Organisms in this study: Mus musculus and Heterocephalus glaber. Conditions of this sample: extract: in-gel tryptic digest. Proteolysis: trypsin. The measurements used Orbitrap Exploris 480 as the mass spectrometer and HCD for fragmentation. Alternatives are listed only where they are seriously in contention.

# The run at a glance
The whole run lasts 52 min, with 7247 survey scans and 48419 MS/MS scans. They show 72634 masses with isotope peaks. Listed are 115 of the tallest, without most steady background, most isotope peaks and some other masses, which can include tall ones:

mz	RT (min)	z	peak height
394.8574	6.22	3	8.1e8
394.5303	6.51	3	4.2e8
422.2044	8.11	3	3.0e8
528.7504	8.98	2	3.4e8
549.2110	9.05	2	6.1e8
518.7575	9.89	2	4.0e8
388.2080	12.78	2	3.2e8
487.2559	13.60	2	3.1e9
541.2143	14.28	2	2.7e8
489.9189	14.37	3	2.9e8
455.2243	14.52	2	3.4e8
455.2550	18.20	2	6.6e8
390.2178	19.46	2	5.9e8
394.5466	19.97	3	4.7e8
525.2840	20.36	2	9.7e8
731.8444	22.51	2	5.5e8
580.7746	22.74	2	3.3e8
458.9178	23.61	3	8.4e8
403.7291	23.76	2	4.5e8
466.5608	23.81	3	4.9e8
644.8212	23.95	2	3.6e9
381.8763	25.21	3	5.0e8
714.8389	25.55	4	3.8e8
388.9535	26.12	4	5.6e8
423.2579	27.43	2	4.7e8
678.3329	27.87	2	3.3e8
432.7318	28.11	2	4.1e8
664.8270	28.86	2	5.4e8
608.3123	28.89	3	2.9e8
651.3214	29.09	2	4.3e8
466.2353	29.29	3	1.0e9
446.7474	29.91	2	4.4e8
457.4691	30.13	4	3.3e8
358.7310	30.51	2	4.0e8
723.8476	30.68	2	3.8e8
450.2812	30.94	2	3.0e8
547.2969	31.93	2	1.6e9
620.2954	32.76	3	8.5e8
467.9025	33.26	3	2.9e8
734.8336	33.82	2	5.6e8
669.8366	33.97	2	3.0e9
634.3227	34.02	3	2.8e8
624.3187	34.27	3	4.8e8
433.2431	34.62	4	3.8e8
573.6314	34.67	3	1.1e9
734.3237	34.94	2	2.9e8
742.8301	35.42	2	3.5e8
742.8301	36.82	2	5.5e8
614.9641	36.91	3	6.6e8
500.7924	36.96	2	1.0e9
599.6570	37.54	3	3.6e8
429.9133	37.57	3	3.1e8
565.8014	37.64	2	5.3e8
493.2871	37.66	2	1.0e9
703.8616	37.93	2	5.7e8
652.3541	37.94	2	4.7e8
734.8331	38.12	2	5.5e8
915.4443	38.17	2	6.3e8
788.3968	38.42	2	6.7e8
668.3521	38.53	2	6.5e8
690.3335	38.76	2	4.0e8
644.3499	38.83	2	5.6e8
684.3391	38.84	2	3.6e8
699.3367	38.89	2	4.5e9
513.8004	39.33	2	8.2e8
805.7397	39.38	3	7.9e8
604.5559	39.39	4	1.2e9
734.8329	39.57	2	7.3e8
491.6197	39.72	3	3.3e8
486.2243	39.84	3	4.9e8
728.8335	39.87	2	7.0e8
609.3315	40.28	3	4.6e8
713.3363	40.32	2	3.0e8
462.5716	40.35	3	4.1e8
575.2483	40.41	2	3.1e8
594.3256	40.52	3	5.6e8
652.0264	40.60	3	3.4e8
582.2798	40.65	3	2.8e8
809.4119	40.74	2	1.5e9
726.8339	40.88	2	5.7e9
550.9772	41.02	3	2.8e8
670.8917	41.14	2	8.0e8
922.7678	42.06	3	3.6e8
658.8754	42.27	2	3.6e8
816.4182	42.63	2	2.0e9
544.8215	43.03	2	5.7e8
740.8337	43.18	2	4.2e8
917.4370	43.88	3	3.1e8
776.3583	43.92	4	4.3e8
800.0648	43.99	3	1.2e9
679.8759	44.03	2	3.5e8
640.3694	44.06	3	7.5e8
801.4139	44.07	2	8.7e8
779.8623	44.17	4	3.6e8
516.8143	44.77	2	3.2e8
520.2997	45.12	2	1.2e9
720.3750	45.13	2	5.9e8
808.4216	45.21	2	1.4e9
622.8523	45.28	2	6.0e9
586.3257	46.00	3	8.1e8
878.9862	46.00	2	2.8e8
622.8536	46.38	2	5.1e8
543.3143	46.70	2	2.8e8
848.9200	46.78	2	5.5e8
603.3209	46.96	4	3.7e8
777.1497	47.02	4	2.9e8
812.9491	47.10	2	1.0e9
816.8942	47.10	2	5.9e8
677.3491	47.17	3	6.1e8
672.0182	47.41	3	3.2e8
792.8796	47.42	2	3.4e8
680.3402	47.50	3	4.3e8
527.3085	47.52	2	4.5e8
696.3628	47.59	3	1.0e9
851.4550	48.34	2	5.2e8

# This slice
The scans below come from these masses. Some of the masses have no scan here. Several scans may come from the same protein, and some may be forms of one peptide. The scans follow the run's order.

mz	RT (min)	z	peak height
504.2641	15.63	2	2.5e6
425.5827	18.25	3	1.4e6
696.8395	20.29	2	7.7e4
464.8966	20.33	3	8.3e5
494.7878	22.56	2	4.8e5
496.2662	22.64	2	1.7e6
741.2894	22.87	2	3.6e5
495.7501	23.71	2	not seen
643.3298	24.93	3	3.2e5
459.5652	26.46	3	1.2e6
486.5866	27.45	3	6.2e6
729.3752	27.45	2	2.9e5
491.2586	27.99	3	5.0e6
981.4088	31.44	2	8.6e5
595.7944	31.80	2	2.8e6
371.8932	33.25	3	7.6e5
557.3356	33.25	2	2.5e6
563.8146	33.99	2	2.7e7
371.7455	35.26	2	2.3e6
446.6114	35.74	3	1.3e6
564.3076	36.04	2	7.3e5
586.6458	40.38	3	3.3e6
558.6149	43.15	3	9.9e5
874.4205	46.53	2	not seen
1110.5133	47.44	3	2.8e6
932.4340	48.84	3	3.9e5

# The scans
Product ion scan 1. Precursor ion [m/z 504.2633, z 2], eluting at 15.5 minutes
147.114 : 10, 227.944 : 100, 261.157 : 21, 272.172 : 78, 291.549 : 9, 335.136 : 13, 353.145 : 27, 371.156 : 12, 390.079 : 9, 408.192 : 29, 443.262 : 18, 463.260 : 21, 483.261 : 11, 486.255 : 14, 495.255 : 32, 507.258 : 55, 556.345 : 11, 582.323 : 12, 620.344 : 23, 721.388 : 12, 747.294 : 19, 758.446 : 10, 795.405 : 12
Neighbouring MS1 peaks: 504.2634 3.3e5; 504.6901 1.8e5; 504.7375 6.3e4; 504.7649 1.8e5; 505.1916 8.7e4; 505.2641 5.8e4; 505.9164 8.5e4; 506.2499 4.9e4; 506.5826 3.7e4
Top candidate: QGTTLVM[Oxidation]NK
Reliability: 99%
Source protein: Glutathione synthetase (Gss, P51855, Mus musculus)
Peaks accounted for:
m/z 147.11: y1
m/z 261.16: y2
m/z 371.16: b4-NH3
m/z 408.19: y3
m/z 443.26: y4-CH4SO
m/z 483.26: b5-H2O
m/z 495.26: precursor-H2O²⁺
m/z 507.26: y4
m/z 556.35: y5-CH4SO
m/z 582.32: b6-H2O
m/z 620.34: y5
m/z 721.39: y6
m/z 758.45: y7-CH4SO

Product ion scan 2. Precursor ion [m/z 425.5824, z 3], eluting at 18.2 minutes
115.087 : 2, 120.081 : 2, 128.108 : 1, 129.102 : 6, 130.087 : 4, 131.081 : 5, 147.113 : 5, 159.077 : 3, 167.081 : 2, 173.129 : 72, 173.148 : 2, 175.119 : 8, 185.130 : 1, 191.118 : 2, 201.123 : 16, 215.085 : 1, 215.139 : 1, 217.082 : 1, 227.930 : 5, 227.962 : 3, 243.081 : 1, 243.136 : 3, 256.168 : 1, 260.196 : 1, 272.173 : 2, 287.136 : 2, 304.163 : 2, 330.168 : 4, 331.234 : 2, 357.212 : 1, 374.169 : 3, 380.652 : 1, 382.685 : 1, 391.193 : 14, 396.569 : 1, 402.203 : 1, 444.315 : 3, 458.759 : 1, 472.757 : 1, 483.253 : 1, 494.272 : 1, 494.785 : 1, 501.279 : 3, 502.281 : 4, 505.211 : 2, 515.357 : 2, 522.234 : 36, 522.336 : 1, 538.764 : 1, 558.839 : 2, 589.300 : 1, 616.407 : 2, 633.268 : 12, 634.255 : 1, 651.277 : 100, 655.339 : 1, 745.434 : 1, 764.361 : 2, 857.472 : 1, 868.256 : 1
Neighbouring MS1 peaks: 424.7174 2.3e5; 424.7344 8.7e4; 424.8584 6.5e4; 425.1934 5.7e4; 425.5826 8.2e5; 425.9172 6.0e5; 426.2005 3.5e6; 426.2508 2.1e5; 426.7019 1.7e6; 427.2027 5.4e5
Top candidate: SAKDKETALAIK
Reliability: 90%
Source protein: Hyccin 2 (Hycc2, Q8C729, Mus musculus)
Peaks accounted for:
m/z 129.10: y1-H2O
m/z 130.09: y1-NH3
m/z 131.08: a2
m/z 147.11: y1
m/z 159.08: b2
m/z 260.20: y2
m/z 330.17: b6²⁺
m/z 331.23: y3
m/z 396.57: y11³⁺
m/z 402.20: b4
m/z 444.32: y4
m/z 472.76: b9²⁺
m/z 494.79: y9²⁺
m/z 515.36: y5
m/z 558.84: y10²⁺
m/z 616.41: y6
m/z 745.43: y7
Further peaks fit a co-eluting peptide: SLEMSER/2 at m/z 426.20, with y1 175.12, b2 201.12, y2 304.16, y3 391.19, y4 522.23, y5 651.28, y6 764.36

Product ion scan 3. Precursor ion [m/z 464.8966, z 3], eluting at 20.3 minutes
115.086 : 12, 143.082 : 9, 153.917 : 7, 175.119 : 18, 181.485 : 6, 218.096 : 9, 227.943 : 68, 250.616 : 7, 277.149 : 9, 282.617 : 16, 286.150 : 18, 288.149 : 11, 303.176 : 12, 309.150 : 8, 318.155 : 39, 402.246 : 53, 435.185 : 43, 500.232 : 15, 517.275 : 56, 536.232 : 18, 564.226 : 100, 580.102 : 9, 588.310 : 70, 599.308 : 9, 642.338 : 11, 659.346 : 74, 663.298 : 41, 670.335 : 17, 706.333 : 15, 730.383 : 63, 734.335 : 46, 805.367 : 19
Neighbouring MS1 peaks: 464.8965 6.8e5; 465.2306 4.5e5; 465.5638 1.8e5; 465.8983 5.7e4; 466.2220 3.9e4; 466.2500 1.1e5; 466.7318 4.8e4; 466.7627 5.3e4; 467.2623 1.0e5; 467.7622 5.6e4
Top candidate: RMM[Oxidation]EVAAADVQR
Reliability: 85%
Runners-up: RM[Oxidation]MEVAAADVQR (15%)
Source protein: Cytosolic non-specific dipeptidase (Cndp2, Q9D1A2, Mus musculus)
Fragments explained for the leading candidate:
m/z 115.09: int(AA-CO)
m/z 143.08: int(AA)
m/z 175.12: y1
m/z 218.10: b3²⁺
m/z 282.62: b4²⁺
m/z 286.15: y2-NH3
m/z 288.15: b2
m/z 303.18: y2
m/z 402.25: y3
m/z 435.19: b3
m/z 500.23: b4-CH4SO
m/z 517.28: y4
m/z 536.23: a4
m/z 564.23: b4
m/z 588.31: y5
m/z 659.35: y6
m/z 663.30: b5
m/z 670.34: b6-CH4SO
m/z 706.33: a6
m/z 730.38: y7
m/z 734.34: b6
m/z 805.37: b7

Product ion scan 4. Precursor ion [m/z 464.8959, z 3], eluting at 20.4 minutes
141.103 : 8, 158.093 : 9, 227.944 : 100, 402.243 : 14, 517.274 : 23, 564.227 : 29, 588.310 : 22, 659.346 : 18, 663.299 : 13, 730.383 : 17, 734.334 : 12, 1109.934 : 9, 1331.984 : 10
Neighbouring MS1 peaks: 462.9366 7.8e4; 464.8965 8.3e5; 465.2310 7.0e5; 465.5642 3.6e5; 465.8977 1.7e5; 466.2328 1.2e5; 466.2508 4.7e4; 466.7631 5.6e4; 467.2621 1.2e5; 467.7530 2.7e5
Same precursor as scan 3 and at about the same time. A modification may sit on another residue here, which would move the fragments between the two sites. Recurring here: scan 3's b4, b5, b6, y3, y4, y5, y6 and y7.
Top candidate: RM[Oxidation]MEVAAADVQR
Reliability: 50%
Runners-up: RMM[Oxidation]EVAAADVQR (45%)
Source protein: Cytosolic non-specific dipeptidase (Cndp2, Q9D1A2, Mus musculus)
Fragments explained for the leading candidate:
m/z 158.09: y1-NH3
m/z 402.24: y3
m/z 517.27: y4
m/z 564.23: b4
m/z 588.31: y5
m/z 659.35: y6
m/z 663.30: b5
m/z 730.38: y7
m/z 734.33: b6

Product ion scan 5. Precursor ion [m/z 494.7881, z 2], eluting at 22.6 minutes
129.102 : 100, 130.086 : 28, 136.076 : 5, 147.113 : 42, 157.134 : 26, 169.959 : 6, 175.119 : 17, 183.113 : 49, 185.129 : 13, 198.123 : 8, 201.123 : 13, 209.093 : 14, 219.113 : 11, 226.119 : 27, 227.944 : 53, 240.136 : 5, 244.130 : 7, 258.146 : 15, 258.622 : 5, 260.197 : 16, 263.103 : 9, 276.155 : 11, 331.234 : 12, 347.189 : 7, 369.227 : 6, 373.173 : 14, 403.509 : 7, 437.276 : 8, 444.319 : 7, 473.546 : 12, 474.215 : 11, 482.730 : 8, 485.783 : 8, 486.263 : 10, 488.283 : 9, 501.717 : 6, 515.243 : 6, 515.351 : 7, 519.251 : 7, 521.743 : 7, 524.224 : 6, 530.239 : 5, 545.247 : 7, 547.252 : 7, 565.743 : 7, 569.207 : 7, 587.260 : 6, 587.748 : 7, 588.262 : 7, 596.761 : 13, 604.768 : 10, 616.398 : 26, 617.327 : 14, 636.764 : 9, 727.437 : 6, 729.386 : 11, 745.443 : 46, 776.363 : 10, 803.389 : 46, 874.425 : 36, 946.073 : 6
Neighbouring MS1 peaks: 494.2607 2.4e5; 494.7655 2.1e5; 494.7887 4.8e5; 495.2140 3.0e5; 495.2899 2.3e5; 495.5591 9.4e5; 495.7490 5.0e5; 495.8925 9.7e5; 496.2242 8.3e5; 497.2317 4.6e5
Compared with scan 2, this peptide measures about 286.16 Da lighter. The peaks in common include that scan's y1, y2, y3, y4, y5, y6 and y7.
Top candidate: DKETALAIK
Reliability: 99%
Source protein: Hyccin 2 (Hycc2, Q8C729, Mus musculus)
Peaks accounted for:
m/z 129.10: y1-H2O
m/z 130.09: y1-NH3
m/z 147.11: y1
m/z 226.12: b2-H2O
m/z 244.13: b2
m/z 260.20: y2
m/z 331.23: y3
m/z 373.17: b3
m/z 437.28: y8²⁺
m/z 444.32: y4
m/z 474.22: b4
m/z 485.78: precursor-H2O²⁺
m/z 515.35: y5
m/z 545.25: b5
m/z 616.40: y6
m/z 727.44: y7-H2O
m/z 729.39: b7
m/z 745.44: y7
Further peaks fit a co-eluting peptide: LAGEEEALR/2 at m/z 494.26, with y1 175.12, b2 185.13, y4 488.28, y5 617.33, y7 803.39, y8 874.43

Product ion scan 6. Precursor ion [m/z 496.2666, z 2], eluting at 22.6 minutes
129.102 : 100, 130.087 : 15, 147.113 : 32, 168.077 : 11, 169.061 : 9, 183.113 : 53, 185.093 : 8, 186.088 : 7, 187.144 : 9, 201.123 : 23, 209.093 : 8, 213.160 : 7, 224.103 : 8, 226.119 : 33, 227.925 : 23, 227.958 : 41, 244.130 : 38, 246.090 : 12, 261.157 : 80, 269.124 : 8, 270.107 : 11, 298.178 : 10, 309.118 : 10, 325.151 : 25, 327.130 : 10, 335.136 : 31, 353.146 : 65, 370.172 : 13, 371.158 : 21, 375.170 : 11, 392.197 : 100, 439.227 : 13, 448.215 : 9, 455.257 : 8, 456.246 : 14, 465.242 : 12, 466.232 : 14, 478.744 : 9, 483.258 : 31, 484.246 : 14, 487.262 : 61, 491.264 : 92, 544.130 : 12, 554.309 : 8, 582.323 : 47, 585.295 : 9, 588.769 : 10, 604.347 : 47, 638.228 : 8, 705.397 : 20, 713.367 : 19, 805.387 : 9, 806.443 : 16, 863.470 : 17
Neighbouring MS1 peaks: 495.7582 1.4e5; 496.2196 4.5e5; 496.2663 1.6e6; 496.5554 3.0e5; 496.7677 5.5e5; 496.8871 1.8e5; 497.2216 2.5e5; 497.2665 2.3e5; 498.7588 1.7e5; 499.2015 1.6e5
Relative to scan 1, this peptide measures about 15.99 Da lighter. Recurring here: scan 1's y1 and y2. Shifted by that mass: scan 1's y3 to 392.20, y4 to 491.26, y5 to 604.35, y6 to 705.40.
Top candidate: QGTTLVMNK
Reliability: 99%
Source protein: Glutathione synthetase (Gss, P51855, Mus musculus)
Peaks accounted for:
m/z 129.10: y1-H2O
m/z 130.09: y1-NH3
m/z 147.11: y1
m/z 168.08: b2-H2O
m/z 169.06: b2-NH3
m/z 186.09: b2
m/z 213.16: int(LV)
m/z 244.13: y2-NH3
m/z 246.09: int(MN)
m/z 261.16: y2
m/z 269.12: b3-H2O
m/z 270.11: b3-NH3
m/z 370.17: b4-H2O
m/z 371.16: b4-NH3
m/z 375.17: y3-NH3
m/z 392.20: y3
m/z 483.26: b5-H2O
m/z 484.25: b5-NH3
m/z 487.26: precursor-H2O²⁺
m/z 491.26: y4
m/z 582.32: b6-H2O
m/z 604.35: y5
m/z 705.40: y6
m/z 713.37: b7-H2O
m/z 806.44: y7
m/z 863.47: y8

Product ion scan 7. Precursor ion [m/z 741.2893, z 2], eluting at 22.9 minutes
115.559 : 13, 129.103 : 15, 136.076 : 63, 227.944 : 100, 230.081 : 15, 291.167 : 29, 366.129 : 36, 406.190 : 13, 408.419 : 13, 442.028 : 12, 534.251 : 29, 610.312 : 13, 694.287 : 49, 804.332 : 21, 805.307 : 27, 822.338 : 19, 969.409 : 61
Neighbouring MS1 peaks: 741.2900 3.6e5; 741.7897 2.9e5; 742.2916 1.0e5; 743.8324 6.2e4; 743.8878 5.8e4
Top candidate: SDYM[Oxidation]FQC[Carbamidomethyl]GADGSK
Reliability: 99%
Source protein: Glutathione synthetase (Gss, P51855, Mus musculus)
Peaks accounted for:
m/z 129.10: y1-H2O
m/z 136.08: immonium Y
m/z 291.17: y3
m/z 366.13: b3
m/z 406.19: y4
m/z 534.25: y6
m/z 694.29: y7
m/z 804.33: y8-H2O
m/z 805.31: y8-NH3
m/z 822.34: y8
m/z 969.41: y9

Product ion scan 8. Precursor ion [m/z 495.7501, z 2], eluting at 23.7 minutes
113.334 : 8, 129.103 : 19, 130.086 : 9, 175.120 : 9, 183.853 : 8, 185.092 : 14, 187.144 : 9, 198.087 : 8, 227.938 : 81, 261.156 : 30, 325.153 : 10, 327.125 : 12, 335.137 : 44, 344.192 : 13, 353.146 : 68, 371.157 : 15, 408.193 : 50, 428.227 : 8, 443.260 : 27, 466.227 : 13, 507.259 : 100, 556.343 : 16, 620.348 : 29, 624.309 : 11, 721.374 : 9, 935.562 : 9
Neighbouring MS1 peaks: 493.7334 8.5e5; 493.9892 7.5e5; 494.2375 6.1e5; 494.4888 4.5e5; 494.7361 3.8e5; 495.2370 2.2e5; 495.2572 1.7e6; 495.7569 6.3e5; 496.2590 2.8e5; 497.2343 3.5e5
Compared with scan 1, this peptide measures about 17.03 Da lighter. Recurring here: scan 1's y2, y3, y4 and y5.
Top candidate: [Gln->pyro-Glu]-QGTTLVM[Oxidation]NK
Reliability: 99%
Source protein: Glutathione synthetase (Gss, P51855, Mus musculus)
Peaks accounted for:
m/z 129.10: y1-H2O
m/z 130.09: y1-NH3
m/z 261.16: y2
m/z 344.19: y3-CH4SO
m/z 353.15: b4-H2O
m/z 371.16: b4
m/z 408.19: y3
m/z 443.26: y4-CH4SO
m/z 466.23: b5-H2O
m/z 507.26: y4
m/z 556.34: y5-CH4SO
m/z 620.35: y5

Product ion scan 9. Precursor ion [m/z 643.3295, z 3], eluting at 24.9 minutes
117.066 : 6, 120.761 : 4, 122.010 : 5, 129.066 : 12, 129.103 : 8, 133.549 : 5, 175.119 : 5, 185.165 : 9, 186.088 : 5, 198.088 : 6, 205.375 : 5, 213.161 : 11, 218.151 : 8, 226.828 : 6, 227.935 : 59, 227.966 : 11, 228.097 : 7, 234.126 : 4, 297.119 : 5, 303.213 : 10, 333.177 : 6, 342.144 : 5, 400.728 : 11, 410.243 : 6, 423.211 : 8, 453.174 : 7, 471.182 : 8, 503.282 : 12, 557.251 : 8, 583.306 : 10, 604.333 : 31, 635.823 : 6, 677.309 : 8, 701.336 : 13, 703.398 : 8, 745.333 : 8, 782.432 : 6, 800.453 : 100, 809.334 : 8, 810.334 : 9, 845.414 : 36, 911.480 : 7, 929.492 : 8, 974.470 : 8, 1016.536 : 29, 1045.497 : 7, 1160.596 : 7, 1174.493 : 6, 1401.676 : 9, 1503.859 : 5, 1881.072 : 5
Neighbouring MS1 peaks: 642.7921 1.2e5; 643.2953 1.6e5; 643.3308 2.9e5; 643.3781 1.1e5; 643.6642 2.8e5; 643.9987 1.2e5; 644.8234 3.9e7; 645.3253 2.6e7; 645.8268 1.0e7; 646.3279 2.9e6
Top candidate: LVNTVPSATAEPAGDSDKR
Reliability: 99%
Source protein: a variant or close relative of Probable cysteine--tRNA ligase, mitochondrial (Cars2, Q8BYM8, Mus musculus)
Peaks accounted for:
m/z 175.12: y1
m/z 185.17: a2
m/z 213.16: b2
m/z 303.21: y2
m/z 410.24: b4-H2O
m/z 423.21: y8²⁺
m/z 677.31: y6
m/z 701.34: y14²⁺
m/z 782.43: b8
m/z 845.41: y8
m/z 974.47: y9
m/z 1045.50: y10
m/z 1401.68: y14

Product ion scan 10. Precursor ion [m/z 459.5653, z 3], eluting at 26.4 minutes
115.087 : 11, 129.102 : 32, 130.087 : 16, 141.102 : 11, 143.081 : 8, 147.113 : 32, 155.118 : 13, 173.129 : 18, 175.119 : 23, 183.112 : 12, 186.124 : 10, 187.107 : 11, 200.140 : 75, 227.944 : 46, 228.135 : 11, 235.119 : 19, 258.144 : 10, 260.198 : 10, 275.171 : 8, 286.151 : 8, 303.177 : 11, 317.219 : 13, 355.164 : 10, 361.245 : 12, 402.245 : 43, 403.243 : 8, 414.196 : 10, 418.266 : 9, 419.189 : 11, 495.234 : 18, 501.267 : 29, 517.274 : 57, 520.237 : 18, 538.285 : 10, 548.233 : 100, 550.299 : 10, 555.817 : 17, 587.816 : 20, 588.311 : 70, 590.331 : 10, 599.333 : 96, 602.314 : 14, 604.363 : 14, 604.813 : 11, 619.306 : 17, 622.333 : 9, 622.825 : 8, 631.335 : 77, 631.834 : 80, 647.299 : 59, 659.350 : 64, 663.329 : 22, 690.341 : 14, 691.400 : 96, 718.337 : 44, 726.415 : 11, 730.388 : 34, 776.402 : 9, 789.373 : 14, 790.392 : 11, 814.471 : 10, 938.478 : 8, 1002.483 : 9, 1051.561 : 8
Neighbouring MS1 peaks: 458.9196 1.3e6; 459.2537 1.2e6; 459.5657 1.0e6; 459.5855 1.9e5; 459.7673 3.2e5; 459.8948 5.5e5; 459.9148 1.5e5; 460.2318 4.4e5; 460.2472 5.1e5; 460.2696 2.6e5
Relative to scan 3, the neutral mass is about 15.99 Da lighter. Shared peaks include that scan's y1, y2, y3, y4, y5, y6 and y7. Shifted by that mass: that scan's b3 to 419.19, b4 to 548.23, b5 to 647.30, b6 to 718.34, b7 to 789.37.
Top candidate: RMMEVAAADVQR
Reliability: 99%
Source protein: Cytosolic non-specific dipeptidase (Cndp2, Q9D1A2, Mus musculus)
Peaks accounted for:
m/z 175.12: y1
m/z 286.15: y2-NH3
m/z 303.18: y2
m/z 402.25: y3
m/z 414.20: int(ADVQ)
m/z 419.19: b3
m/z 517.27: y4
m/z 520.24: a4
m/z 548.23: b4
m/z 588.31: y5
m/z 619.31: a5
m/z 647.30: b5
m/z 659.35: y6
m/z 690.34: a6
m/z 718.34: b6
m/z 730.39: y7
m/z 789.37: b7
Further peaks fit a co-eluting peptide: PHPYPALTPEQK/3 at m/z 459.91, with y1 147.11, b2 235.12, y2 275.17, b4 495.23, y4 501.27, y5 602.31, b6 663.33

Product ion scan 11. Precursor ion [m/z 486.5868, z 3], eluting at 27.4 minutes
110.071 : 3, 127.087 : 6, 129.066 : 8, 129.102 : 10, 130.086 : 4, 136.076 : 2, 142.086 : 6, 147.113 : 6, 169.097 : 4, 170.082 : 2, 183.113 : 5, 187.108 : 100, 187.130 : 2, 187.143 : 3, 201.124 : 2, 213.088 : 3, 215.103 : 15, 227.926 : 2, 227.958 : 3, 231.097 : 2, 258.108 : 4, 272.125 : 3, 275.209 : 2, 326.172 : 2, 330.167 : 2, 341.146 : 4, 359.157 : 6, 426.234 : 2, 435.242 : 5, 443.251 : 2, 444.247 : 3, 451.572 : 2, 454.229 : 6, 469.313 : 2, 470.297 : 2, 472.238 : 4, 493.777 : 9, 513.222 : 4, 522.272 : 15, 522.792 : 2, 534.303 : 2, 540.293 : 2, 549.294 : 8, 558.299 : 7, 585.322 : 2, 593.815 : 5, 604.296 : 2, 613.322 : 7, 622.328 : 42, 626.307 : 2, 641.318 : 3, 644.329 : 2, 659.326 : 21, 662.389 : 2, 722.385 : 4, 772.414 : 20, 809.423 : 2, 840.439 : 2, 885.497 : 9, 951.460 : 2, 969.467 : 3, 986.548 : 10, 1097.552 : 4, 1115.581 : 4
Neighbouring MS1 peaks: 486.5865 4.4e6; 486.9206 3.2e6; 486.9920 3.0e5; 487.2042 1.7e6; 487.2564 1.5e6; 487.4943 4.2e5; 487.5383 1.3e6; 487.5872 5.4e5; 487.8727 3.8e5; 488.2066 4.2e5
Top candidate: DVGAETLLHSC[Carbamidomethyl]KK
Reliability: 99%
Source protein: Cytosolic non-specific dipeptidase (Cndp2, Q9D1A2, Mus musculus)
Peaks accounted for:
m/z 110.07: immonium H
m/z 129.07: int(GA)
m/z 129.10: y1-H2O
m/z 130.09: y1-NH3
m/z 147.11: y1
m/z 187.11: a2
m/z 213.09: int(ET-H2O)
m/z 215.10: b2
m/z 231.10: int(ET)
m/z 258.11: int(GAE)
m/z 272.13: b3
m/z 275.21: y2
m/z 330.17: y5²⁺
m/z 359.16: int(GAET)
m/z 435.24: y3
m/z 443.25: y7²⁺
m/z 493.78: y8²⁺
m/z 513.22: int(HSC[Carbamidomethyl]K)
m/z 522.27: y4
m/z 549.29: y9-H2O²⁺
m/z 558.30: y9²⁺
m/z 593.82: y10²⁺
m/z 613.32: y11-H2O²⁺
m/z 622.33: y11²⁺
m/z 641.32: y5-H2O
m/z 659.33: y5
m/z 772.41: y6
m/z 885.50: y7
m/z 986.55: y8
m/z 1115.58: y9

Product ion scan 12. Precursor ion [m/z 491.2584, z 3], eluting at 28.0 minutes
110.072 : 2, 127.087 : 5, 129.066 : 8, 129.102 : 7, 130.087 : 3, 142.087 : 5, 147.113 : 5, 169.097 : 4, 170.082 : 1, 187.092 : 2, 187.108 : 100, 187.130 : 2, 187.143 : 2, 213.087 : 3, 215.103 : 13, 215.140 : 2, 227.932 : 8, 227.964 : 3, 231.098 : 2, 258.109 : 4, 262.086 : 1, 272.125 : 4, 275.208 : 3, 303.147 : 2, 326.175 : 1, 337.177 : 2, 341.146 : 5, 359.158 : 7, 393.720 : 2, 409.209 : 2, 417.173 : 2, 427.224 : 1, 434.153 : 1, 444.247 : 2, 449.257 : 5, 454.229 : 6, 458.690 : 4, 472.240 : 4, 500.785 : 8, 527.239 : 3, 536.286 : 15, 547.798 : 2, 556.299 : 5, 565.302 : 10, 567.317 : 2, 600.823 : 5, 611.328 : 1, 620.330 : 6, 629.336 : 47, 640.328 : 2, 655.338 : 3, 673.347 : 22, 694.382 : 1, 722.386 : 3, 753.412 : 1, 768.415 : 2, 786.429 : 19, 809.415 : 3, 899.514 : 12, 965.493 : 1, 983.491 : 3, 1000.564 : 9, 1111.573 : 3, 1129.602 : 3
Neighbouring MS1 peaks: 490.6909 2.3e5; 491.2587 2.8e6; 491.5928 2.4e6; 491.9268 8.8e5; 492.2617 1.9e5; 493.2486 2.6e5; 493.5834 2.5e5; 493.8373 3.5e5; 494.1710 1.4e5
Relative to scan 11, this peptide measures about 14.01 Da heavier. Recurring here: that scan's b2, b3, y1 and y2. Moved by the same mass, divided by the ion's charge: scan 11's y3 to 449.26, y4 to 536.29, y5 to 673.35, y5²⁺ to 337.18, y6 to 786.43.
Top candidate: DVGAETLLHSC[Propionamide]KK
Reliability: 90%
Source protein: Cytosolic non-specific dipeptidase (Cndp2, Q9D1A2, Mus musculus)
Peaks accounted for:
m/z 110.07: immonium H
m/z 129.07: int(GA)
m/z 129.10: y1-H2O
m/z 130.09: y1-NH3
m/z 147.11: y1
m/z 187.11: a2
m/z 187.14: int(TL-CO)
m/z 213.09: int(ET-H2O)
m/z 215.10: b2
m/z 215.14: int(TL)
m/z 231.10: int(ET)
m/z 258.11: int(GAE)
m/z 262.09: int(SC[Propionamide])
m/z 272.13: b3
m/z 275.21: y2
m/z 303.15: int(C[Propionamide]K)
m/z 337.18: y5²⁺
m/z 359.16: int(GAET)
m/z 393.72: y6²⁺
m/z 449.26: y3
m/z 500.79: y8²⁺
m/z 527.24: int(HSC[Propionamide]K)
m/z 536.29: y4
m/z 556.30: y9-H2O²⁺
m/z 565.30: y9²⁺
m/z 600.82: y10²⁺
m/z 620.33: y11-H2O²⁺
m/z 629.34: y11²⁺
m/z 655.34: y5-H2O
m/z 673.35: y5
m/z 768.42: y6-H2O
m/z 786.43: y6
m/z 899.51: y7
m/z 1000.56: y8
m/z 1129.60: y9

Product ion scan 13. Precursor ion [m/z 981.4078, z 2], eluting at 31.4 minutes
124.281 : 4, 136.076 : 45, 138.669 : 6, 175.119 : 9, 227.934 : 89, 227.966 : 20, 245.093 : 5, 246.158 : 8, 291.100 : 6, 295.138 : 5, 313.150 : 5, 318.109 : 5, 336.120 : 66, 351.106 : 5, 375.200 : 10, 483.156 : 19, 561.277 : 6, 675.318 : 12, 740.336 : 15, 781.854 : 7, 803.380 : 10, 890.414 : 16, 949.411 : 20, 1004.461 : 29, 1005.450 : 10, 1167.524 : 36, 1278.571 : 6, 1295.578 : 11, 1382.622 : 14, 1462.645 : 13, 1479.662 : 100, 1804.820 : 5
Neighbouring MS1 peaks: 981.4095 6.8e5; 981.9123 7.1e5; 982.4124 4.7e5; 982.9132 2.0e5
Top candidate: DGYM[Oxidation]PSQYNSQNWEAR
Reliability: 99%
Source protein: Glutathione synthetase (Gss, P51855, Mus musculus)
Peaks accounted for:
m/z 136.08: immonium Y
m/z 175.12: y1
m/z 246.16: y2
m/z 295.14: int(PSQ-H2O)
m/z 313.15: int(PSQ)
m/z 318.11: b3-H2O
m/z 336.12: b3
m/z 375.20: y3
m/z 483.16: b4
m/z 561.28: y4
m/z 675.32: y5
m/z 740.34: y12²⁺
m/z 803.38: y6
m/z 890.41: y7
m/z 949.41: precursor-CH4SO²⁺
m/z 1004.46: y8
m/z 1167.52: y9
m/z 1295.58: y10
m/z 1382.62: y11
m/z 1462.65: y12-NH3
m/z 1479.66: y12

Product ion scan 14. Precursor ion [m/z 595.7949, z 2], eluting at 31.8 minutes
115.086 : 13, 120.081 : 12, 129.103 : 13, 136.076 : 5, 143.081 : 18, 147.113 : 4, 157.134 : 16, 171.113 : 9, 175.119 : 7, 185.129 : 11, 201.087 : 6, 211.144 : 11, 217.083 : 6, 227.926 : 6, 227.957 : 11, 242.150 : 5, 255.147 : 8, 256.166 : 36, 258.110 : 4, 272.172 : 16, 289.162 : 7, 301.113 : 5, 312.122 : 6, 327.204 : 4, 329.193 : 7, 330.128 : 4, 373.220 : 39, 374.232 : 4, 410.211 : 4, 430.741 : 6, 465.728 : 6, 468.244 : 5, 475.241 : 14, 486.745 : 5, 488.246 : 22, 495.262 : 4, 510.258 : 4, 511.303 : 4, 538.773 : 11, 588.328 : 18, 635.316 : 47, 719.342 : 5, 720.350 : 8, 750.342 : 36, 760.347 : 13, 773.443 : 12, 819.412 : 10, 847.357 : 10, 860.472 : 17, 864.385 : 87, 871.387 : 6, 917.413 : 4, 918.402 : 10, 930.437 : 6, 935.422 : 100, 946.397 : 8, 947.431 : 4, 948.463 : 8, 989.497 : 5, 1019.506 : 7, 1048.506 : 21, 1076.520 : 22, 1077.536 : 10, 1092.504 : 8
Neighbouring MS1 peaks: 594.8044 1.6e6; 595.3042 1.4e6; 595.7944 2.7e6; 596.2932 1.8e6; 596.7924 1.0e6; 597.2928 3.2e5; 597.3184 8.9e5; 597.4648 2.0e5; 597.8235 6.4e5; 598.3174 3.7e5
Top candidate: AALANDFDTPR
Reliability: 99%
Source protein: Probable cysteine--tRNA ligase, mitochondrial (Cars2, Q8BYM8, Mus musculus)
Peaks accounted for:
m/z 115.09: a2
m/z 120.08: immonium F
m/z 143.08: b2
m/z 157.13: int(AL-CO)
m/z 175.12: y1
m/z 185.13: int(AL)
m/z 217.08: int(DT)
m/z 255.15: y2-NH3
m/z 256.17: b3
m/z 272.17: y2
m/z 301.11: int(AND)
m/z 327.20: b4
m/z 373.22: y3
m/z 488.25: y4
m/z 635.32: y5
m/z 750.34: y6
m/z 847.36: y7-NH3
m/z 864.39: y7
m/z 917.41: y8-H2O
m/z 918.40: y8-NH3
m/z 935.42: y8
m/z 1048.51: y9

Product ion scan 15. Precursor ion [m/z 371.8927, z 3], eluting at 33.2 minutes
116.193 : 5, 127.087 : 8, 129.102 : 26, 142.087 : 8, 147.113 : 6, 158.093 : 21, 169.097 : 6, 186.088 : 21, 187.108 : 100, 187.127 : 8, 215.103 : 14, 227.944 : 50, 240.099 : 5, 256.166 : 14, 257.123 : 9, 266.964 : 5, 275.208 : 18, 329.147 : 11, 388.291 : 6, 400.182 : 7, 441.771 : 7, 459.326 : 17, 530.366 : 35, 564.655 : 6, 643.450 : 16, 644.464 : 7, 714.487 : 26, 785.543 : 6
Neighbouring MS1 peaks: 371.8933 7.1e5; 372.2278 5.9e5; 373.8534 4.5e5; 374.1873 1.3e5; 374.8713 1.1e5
Top candidate: LNNEIAAIKK
Reliability: 99%
Source protein: Leiomodin-3 (LMOD3, A0A0P6JF47, Heterocephalus glaber)
Peaks accounted for:
m/z 129.10: y1-H2O
m/z 147.11: y1
m/z 256.17: int(IAA)
m/z 275.21: y2
m/z 388.29: y3
m/z 459.33: y4
m/z 530.37: y5
m/z 643.45: y6

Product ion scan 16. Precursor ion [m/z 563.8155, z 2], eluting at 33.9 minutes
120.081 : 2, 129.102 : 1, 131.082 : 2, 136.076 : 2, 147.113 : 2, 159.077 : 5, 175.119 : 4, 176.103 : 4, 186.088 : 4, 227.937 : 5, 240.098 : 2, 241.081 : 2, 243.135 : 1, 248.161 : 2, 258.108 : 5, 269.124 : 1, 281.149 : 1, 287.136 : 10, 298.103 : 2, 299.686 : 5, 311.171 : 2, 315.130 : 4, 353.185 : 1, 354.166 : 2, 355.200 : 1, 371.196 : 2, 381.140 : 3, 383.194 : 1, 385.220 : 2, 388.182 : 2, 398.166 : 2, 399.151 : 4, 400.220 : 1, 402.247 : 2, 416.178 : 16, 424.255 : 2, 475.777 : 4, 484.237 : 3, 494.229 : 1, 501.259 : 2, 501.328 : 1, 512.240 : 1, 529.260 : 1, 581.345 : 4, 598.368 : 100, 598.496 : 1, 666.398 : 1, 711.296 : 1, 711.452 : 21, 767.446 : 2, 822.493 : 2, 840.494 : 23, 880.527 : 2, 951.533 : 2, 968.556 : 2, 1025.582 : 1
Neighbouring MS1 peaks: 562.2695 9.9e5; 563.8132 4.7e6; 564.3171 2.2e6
Top candidate: TGQEIPVNLR
Reliability: 99%
Source protein: Cytosolic non-specific dipeptidase (Cndp2, Q9D1A2, Mus musculus)
Peaks accounted for:
m/z 131.08: a2
m/z 159.08: b2
m/z 175.12: y1
m/z 186.09: int(GQ)
m/z 240.10: int(QE-H2O)
m/z 243.14: int(EI)
m/z 258.11: int(QE)
m/z 269.12: b3-H2O
m/z 287.14: b3
m/z 299.69: y5²⁺
m/z 311.17: int(PVN)
m/z 315.13: int(GQE)
m/z 371.20: int(QEI)
m/z 385.22: y3-NH3
m/z 388.18: a4
m/z 398.17: b4-H2O
m/z 399.15: b4-NH3
m/z 402.25: y3
m/z 416.18: b4
m/z 424.26: int(IPVN)
m/z 475.78: y8-H2O²⁺
m/z 512.24: b5-NH3
m/z 529.26: b5
m/z 581.35: y5-NH3
m/z 598.37: y5
m/z 711.45: y6
m/z 840.49: y7
m/z 951.53: y8-NH3
m/z 968.56: y8
m/z 1025.58: y9

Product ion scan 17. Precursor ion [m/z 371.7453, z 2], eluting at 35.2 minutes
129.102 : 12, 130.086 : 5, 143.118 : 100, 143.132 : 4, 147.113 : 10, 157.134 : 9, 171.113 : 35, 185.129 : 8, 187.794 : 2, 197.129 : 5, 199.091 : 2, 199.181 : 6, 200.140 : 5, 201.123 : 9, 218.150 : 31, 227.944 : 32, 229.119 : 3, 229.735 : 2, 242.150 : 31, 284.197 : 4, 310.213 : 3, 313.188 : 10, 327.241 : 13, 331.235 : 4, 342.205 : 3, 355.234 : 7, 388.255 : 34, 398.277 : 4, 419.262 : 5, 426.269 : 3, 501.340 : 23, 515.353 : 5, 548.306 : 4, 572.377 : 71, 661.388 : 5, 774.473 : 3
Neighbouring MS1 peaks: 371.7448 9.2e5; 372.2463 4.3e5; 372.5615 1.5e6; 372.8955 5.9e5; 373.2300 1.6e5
Top candidate: GLALGIAK
Reliability: 95%
Source protein: Glutathione synthetase (Gss, P51855, Mus musculus)
Peaks accounted for:
m/z 129.10: y1-H2O
m/z 130.09: y1-NH3
m/z 143.12: a2
m/z 147.11: y1
m/z 157.13: int(LA-CO)
m/z 171.11: b2
m/z 185.13: int(LA)
m/z 200.14: y2-H2O
m/z 201.12: y2-NH3
m/z 218.15: y2
m/z 242.15: b3
m/z 284.20: int(LGI)
m/z 327.24: a4
m/z 331.24: y3
m/z 355.23: b4
m/z 388.26: y4
m/z 501.34: y5
m/z 572.38: y6
Further peaks fit a co-eluting peptide: ILDLIESGKK/3 at m/z 372.56, with b3 342.21, y4 419.26, y5 548.31, y6 661.39, y7 774.47

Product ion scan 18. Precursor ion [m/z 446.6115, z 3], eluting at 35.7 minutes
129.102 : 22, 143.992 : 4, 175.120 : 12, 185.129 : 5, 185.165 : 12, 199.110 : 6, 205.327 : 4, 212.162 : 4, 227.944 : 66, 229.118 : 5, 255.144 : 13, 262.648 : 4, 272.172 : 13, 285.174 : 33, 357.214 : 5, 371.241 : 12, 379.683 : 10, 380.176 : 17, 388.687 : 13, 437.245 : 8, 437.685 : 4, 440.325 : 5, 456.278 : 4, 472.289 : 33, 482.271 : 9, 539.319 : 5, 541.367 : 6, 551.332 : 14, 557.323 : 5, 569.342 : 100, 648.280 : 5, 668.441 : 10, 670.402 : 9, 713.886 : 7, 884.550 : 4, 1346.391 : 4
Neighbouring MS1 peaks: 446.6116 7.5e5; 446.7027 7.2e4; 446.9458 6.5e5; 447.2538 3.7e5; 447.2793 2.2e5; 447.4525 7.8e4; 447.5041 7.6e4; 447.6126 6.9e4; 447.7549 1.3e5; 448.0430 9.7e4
Top candidate: VLKVEVTPTVPR
Reliability: 99%
Source protein: Hyccin 2 (Hycc2, Q8C729, Mus musculus)
Peaks accounted for:
m/z 175.12: y1
m/z 185.17: a2
m/z 199.11: int(TP)
m/z 229.12: int(VE)
m/z 255.14: y2-NH3
m/z 272.17: y2
m/z 285.17: y5²⁺
m/z 357.21: int(KVE)
m/z 371.24: y3
m/z 440.33: b4
m/z 472.29: y4
m/z 551.33: y5-H2O
m/z 569.34: y5
m/z 668.44: b6

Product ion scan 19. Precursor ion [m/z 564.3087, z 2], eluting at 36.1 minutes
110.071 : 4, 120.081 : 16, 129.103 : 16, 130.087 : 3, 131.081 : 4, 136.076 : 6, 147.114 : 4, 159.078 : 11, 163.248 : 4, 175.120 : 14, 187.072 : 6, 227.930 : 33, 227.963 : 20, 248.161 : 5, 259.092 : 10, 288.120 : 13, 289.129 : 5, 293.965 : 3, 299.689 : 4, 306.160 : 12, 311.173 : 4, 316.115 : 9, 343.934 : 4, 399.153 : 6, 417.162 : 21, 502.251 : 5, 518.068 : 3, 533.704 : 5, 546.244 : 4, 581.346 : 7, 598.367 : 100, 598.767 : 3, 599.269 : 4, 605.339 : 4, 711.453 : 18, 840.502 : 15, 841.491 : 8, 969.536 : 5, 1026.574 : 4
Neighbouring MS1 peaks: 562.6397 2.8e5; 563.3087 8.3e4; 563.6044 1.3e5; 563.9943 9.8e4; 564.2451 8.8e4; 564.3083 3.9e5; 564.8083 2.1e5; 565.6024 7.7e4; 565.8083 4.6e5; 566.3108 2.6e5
Relative to scan 16, this peptide measures about 0.99 Da heavier. The peaks in common include scan 16's b2, y1, y5, y5²⁺, y6 and y7. Moved by the same mass: scan 16's b3 to 288.12, b4 to 417.16, y8 to 969.54, y9 to 1026.57.
Top candidate: TGQ[Deamidated]EIPVNLR
Reliability: 99%
Source protein: Cytosolic non-specific dipeptidase (Cndp2, Q9D1A2, Mus musculus)
Peaks accounted for:
m/z 131.08: a2
m/z 159.08: b2
m/z 175.12: y1
m/z 187.07: int(GQ[Deamidated])
m/z 259.09: int(Q[Deamidated]E)
m/z 288.12: b3
m/z 299.69: y5²⁺
m/z 311.17: int(PVN)
m/z 316.12: int(GQ[Deamidated]E)
m/z 399.15: b4-H2O
m/z 417.16: b4
m/z 581.35: y5-NH3
m/z 598.37: y5
m/z 711.45: y6
m/z 840.50: y7
m/z 969.54: y8
m/z 1026.57: y9

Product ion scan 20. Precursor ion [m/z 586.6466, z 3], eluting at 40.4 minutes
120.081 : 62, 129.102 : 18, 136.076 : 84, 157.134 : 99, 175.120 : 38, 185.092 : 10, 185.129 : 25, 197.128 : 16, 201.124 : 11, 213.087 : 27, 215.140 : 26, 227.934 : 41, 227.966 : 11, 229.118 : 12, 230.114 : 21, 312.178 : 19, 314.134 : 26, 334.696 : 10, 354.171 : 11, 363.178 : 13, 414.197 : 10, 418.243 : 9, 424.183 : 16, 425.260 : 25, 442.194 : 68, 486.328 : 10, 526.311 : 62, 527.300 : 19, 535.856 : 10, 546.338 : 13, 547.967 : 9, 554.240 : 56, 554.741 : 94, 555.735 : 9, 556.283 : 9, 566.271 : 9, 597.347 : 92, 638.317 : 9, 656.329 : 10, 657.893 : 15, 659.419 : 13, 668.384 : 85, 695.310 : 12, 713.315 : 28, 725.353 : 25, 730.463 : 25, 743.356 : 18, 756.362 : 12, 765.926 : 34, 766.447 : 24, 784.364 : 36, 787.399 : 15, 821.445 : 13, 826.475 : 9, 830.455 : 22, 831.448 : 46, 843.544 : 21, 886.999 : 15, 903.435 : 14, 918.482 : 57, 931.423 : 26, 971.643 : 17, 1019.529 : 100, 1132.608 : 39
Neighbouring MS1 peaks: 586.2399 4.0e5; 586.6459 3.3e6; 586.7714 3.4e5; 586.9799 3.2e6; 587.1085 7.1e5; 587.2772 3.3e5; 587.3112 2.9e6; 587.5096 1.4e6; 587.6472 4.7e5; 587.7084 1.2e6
Top candidate: ALPDTQITSYAATLHR
Reliability: 99%
Source protein: Hyccin 2 (Hycc2, Q8C729, Mus musculus)
Peaks accounted for:
m/z 136.08: immonium Y
m/z 157.13: a2
m/z 175.12: y1
m/z 185.09: int(PD-CO)
m/z 185.13: b2
m/z 197.13: int(IT-H2O)
m/z 213.09: int(PD)
m/z 215.14: int(IT)
m/z 230.11: int(TQ)
m/z 312.18: y2
m/z 314.13: int(PDT)
m/z 334.70: y6²⁺
m/z 425.26: y3
m/z 442.19: int(PDTQ)
m/z 526.31: y4
m/z 597.35: y5
m/z 656.33: int(PDTQIT)
m/z 668.38: y6
m/z 787.40: y14²⁺
m/z 831.45: y7
m/z 918.48: y8
m/z 1019.53: y9
m/z 1132.61: y10

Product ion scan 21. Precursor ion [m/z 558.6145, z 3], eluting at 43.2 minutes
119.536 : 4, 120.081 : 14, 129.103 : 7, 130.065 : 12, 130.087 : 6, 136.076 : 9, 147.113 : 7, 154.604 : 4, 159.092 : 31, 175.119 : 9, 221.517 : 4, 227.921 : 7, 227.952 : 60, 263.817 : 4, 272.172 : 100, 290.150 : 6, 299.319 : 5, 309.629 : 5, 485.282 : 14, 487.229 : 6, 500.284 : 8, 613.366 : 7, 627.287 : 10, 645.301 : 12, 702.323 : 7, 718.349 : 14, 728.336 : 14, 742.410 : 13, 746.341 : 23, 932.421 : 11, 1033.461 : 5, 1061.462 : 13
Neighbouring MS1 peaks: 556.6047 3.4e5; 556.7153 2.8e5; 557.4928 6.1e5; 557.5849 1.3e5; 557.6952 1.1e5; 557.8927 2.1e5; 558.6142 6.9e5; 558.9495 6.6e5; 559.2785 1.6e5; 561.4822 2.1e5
Top candidate: DRGSAASTWELLDPR
Reliability: 99%
Source protein: Probable cysteine--tRNA ligase, mitochondrial (Cars2, Q8BYM8, Mus musculus)
Peaks accounted for:
m/z 159.09: immonium W
m/z 175.12: y1
m/z 272.17: y2
m/z 487.23: b5
m/z 500.28: y4
m/z 613.37: y5
m/z 627.29: b7-H2O
m/z 645.30: b7
m/z 718.35: a8
m/z 728.34: b8-H2O
m/z 742.41: y6
m/z 746.34: b8
m/z 932.42: b9
m/z 1061.46: b10

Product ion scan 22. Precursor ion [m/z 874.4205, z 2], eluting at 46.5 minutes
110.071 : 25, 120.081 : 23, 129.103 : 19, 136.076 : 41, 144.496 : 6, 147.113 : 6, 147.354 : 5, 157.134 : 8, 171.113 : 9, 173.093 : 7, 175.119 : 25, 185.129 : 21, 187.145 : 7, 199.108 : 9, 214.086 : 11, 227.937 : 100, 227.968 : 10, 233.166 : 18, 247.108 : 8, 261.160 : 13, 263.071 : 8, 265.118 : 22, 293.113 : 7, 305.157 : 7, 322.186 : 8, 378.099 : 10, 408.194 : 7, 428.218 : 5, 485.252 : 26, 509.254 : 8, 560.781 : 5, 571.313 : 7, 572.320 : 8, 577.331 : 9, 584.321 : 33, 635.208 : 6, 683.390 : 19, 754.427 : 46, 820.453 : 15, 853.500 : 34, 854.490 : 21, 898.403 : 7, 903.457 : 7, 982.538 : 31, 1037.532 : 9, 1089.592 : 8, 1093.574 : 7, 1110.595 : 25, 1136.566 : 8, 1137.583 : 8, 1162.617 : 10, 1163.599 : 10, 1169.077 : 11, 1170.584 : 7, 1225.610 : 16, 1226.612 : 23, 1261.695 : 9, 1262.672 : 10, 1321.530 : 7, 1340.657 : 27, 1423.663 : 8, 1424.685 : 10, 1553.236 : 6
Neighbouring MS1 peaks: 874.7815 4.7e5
Top candidate: LFM[Oxidation]DDQEVAVVYFR
Reliability: 99%
Source protein: Glutathione synthetase (Gss, P51855, Mus musculus)
Peaks accounted for:
m/z 120.08: immonium F
m/z 136.08: immonium Y
m/z 171.11: int(VA)
m/z 175.12: y1
m/z 233.17: a2
m/z 261.16: b2
m/z 263.07: int(M[Oxidation]D)
m/z 322.19: y2
m/z 378.10: int(M[Oxidation]DD)
m/z 408.19: b3
m/z 428.22: int(QEVA)
m/z 485.25: y3
m/z 584.32: y4
m/z 683.39: y5
m/z 754.43: y6
m/z 853.50: y7
m/z 982.54: y8
m/z 1093.57: y9-NH3
m/z 1110.60: y9
m/z 1340.66: y11

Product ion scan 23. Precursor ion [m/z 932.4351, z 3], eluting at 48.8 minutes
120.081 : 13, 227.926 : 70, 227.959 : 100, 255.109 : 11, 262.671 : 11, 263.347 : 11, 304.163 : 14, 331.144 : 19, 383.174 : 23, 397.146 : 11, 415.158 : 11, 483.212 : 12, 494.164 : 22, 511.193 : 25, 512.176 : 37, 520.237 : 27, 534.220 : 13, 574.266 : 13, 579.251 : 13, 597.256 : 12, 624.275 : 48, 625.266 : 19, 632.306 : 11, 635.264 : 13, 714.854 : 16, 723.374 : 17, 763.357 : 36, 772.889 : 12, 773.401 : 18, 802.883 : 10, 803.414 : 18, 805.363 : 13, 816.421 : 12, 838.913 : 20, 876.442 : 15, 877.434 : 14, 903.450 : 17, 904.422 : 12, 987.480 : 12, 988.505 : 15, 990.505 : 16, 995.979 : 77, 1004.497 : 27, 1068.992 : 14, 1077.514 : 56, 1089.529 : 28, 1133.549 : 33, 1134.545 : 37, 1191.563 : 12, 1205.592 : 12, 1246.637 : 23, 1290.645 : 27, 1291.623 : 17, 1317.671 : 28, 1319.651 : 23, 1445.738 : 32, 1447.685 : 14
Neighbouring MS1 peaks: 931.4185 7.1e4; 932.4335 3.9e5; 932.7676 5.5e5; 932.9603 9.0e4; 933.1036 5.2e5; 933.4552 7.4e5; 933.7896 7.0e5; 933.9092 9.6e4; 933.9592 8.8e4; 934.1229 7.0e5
Top candidate: EGGGNNLYGEEMVQALEQLKDSEER
Reliability: 99%
Source protein: Glutathione synthetase (Gss, P51855, Mus musculus)
Peaks accounted for:
m/z 304.16: y2
m/z 397.15: b5-H2O
m/z 415.16: b5
m/z 511.19: b6-H2O
m/z 512.18: b6-NH3
m/z 520.24: y4
m/z 624.28: b7-H2O
m/z 625.27: b7-NH3
m/z 635.26: y5
m/z 714.85: y12-NH3²⁺
m/z 723.37: y12²⁺
m/z 763.36: y6
m/z 772.89: y13²⁺
m/z 805.36: b8
m/z 876.44: y7
m/z 987.48: y8-NH3
m/z 995.98: y17²⁺
m/z 1004.50: y8
m/z 1068.99: y18-NH3²⁺
m/z 1077.51: y18²⁺
m/z 1133.55: y9
m/z 1134.55: y9 isotope
m/z 1246.64: y10
m/z 1317.67: y11
m/z 1445.74: y12

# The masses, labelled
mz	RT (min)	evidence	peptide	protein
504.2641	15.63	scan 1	QGTTLVM[Oxidation]NK	Gss
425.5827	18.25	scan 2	SAKDKETALAIK	Hycc2
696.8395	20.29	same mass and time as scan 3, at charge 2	RMM[Oxidation]EVAAADVQR (site uncertain)	Cndp2
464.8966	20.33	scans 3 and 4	RMM[Oxidation]EVAAADVQR (site uncertain)	Cndp2
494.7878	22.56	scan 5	DKETALAIK	Hycc2
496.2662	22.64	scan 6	QGTTLVMNK	Gss
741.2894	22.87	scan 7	SDYM[Oxidation]FQC[Carbamidomethyl]GADGSK	Gss
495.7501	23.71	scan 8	[Gln->pyro-Glu]-QGTTLVM[Oxidation]NK	Gss
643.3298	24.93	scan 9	LVNTVPSATAEPAGDSDKR	a variant or close relative of Cars2
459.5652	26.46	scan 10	RMMEVAAADVQR	Cndp2
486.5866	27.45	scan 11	DVGAETLLHSC[Carbamidomethyl]KK	Cndp2
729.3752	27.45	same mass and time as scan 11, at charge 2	DVGAETLLHSC[Carbamidomethyl]KK	Cndp2
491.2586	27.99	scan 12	DVGAETLLHSC[Propionamide]KK	Cndp2
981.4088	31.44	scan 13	DGYM[Oxidation]PSQYNSQNWEAR	Gss
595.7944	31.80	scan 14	AALANDFDTPR	Cars2
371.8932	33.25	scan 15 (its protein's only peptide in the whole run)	LNNEIAAIKK	LMOD3 (rests on one peptide)
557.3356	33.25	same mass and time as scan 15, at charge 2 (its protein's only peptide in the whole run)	LNNEIAAIKK	LMOD3 (rests on one peptide)
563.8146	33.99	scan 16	TGQEIPVNLR	Cndp2
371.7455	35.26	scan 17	GLALGIAK	Gss
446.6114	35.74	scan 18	VLKVEVTPTVPR	Hycc2
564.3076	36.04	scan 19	TGQ[Deamidated]EIPVNLR	Cndp2
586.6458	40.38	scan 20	ALPDTQITSYAATLHR	Hycc2
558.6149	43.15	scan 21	DRGSAASTWELLDPR	Cars2
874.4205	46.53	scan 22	LFM[Oxidation]DDQEVAVVYFR	Gss
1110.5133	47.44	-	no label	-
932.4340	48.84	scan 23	EGGGNNLYGEEMVQALEQLKDSEER	Gss

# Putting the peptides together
- Scans 1, 6, 7, 8, 13, 17, 22 and 23: 6 peptides of Glutathione synthetase (Gss, P51855, Mus musculus). These scans cover residues 126-138, 187-194, 254-283, 368-392 and 435-443 of its 474 residues.
- Scans 2, 5, 18 and 20: 4 peptides of Hyccin 2 (Hycc2, Q8C729, Mus musculus). These scans cover residues 18-33, 300-311 and 383-394 of its 530 residues.
- Scans 3, 4, 10, 11, 12, 16 and 19: 3 peptides of Cytosolic non-specific dipeptidase (Cndp2, Q9D1A2, Mus musculus). These scans cover residues 43-54, 150-159 and 290-302 of its 475 residues.
- Scans 9, 14 and 21: 3 peptides of Probable cysteine--tRNA ligase, mitochondrial (Cars2, Q8BYM8, Mus musculus) or of its close relatives.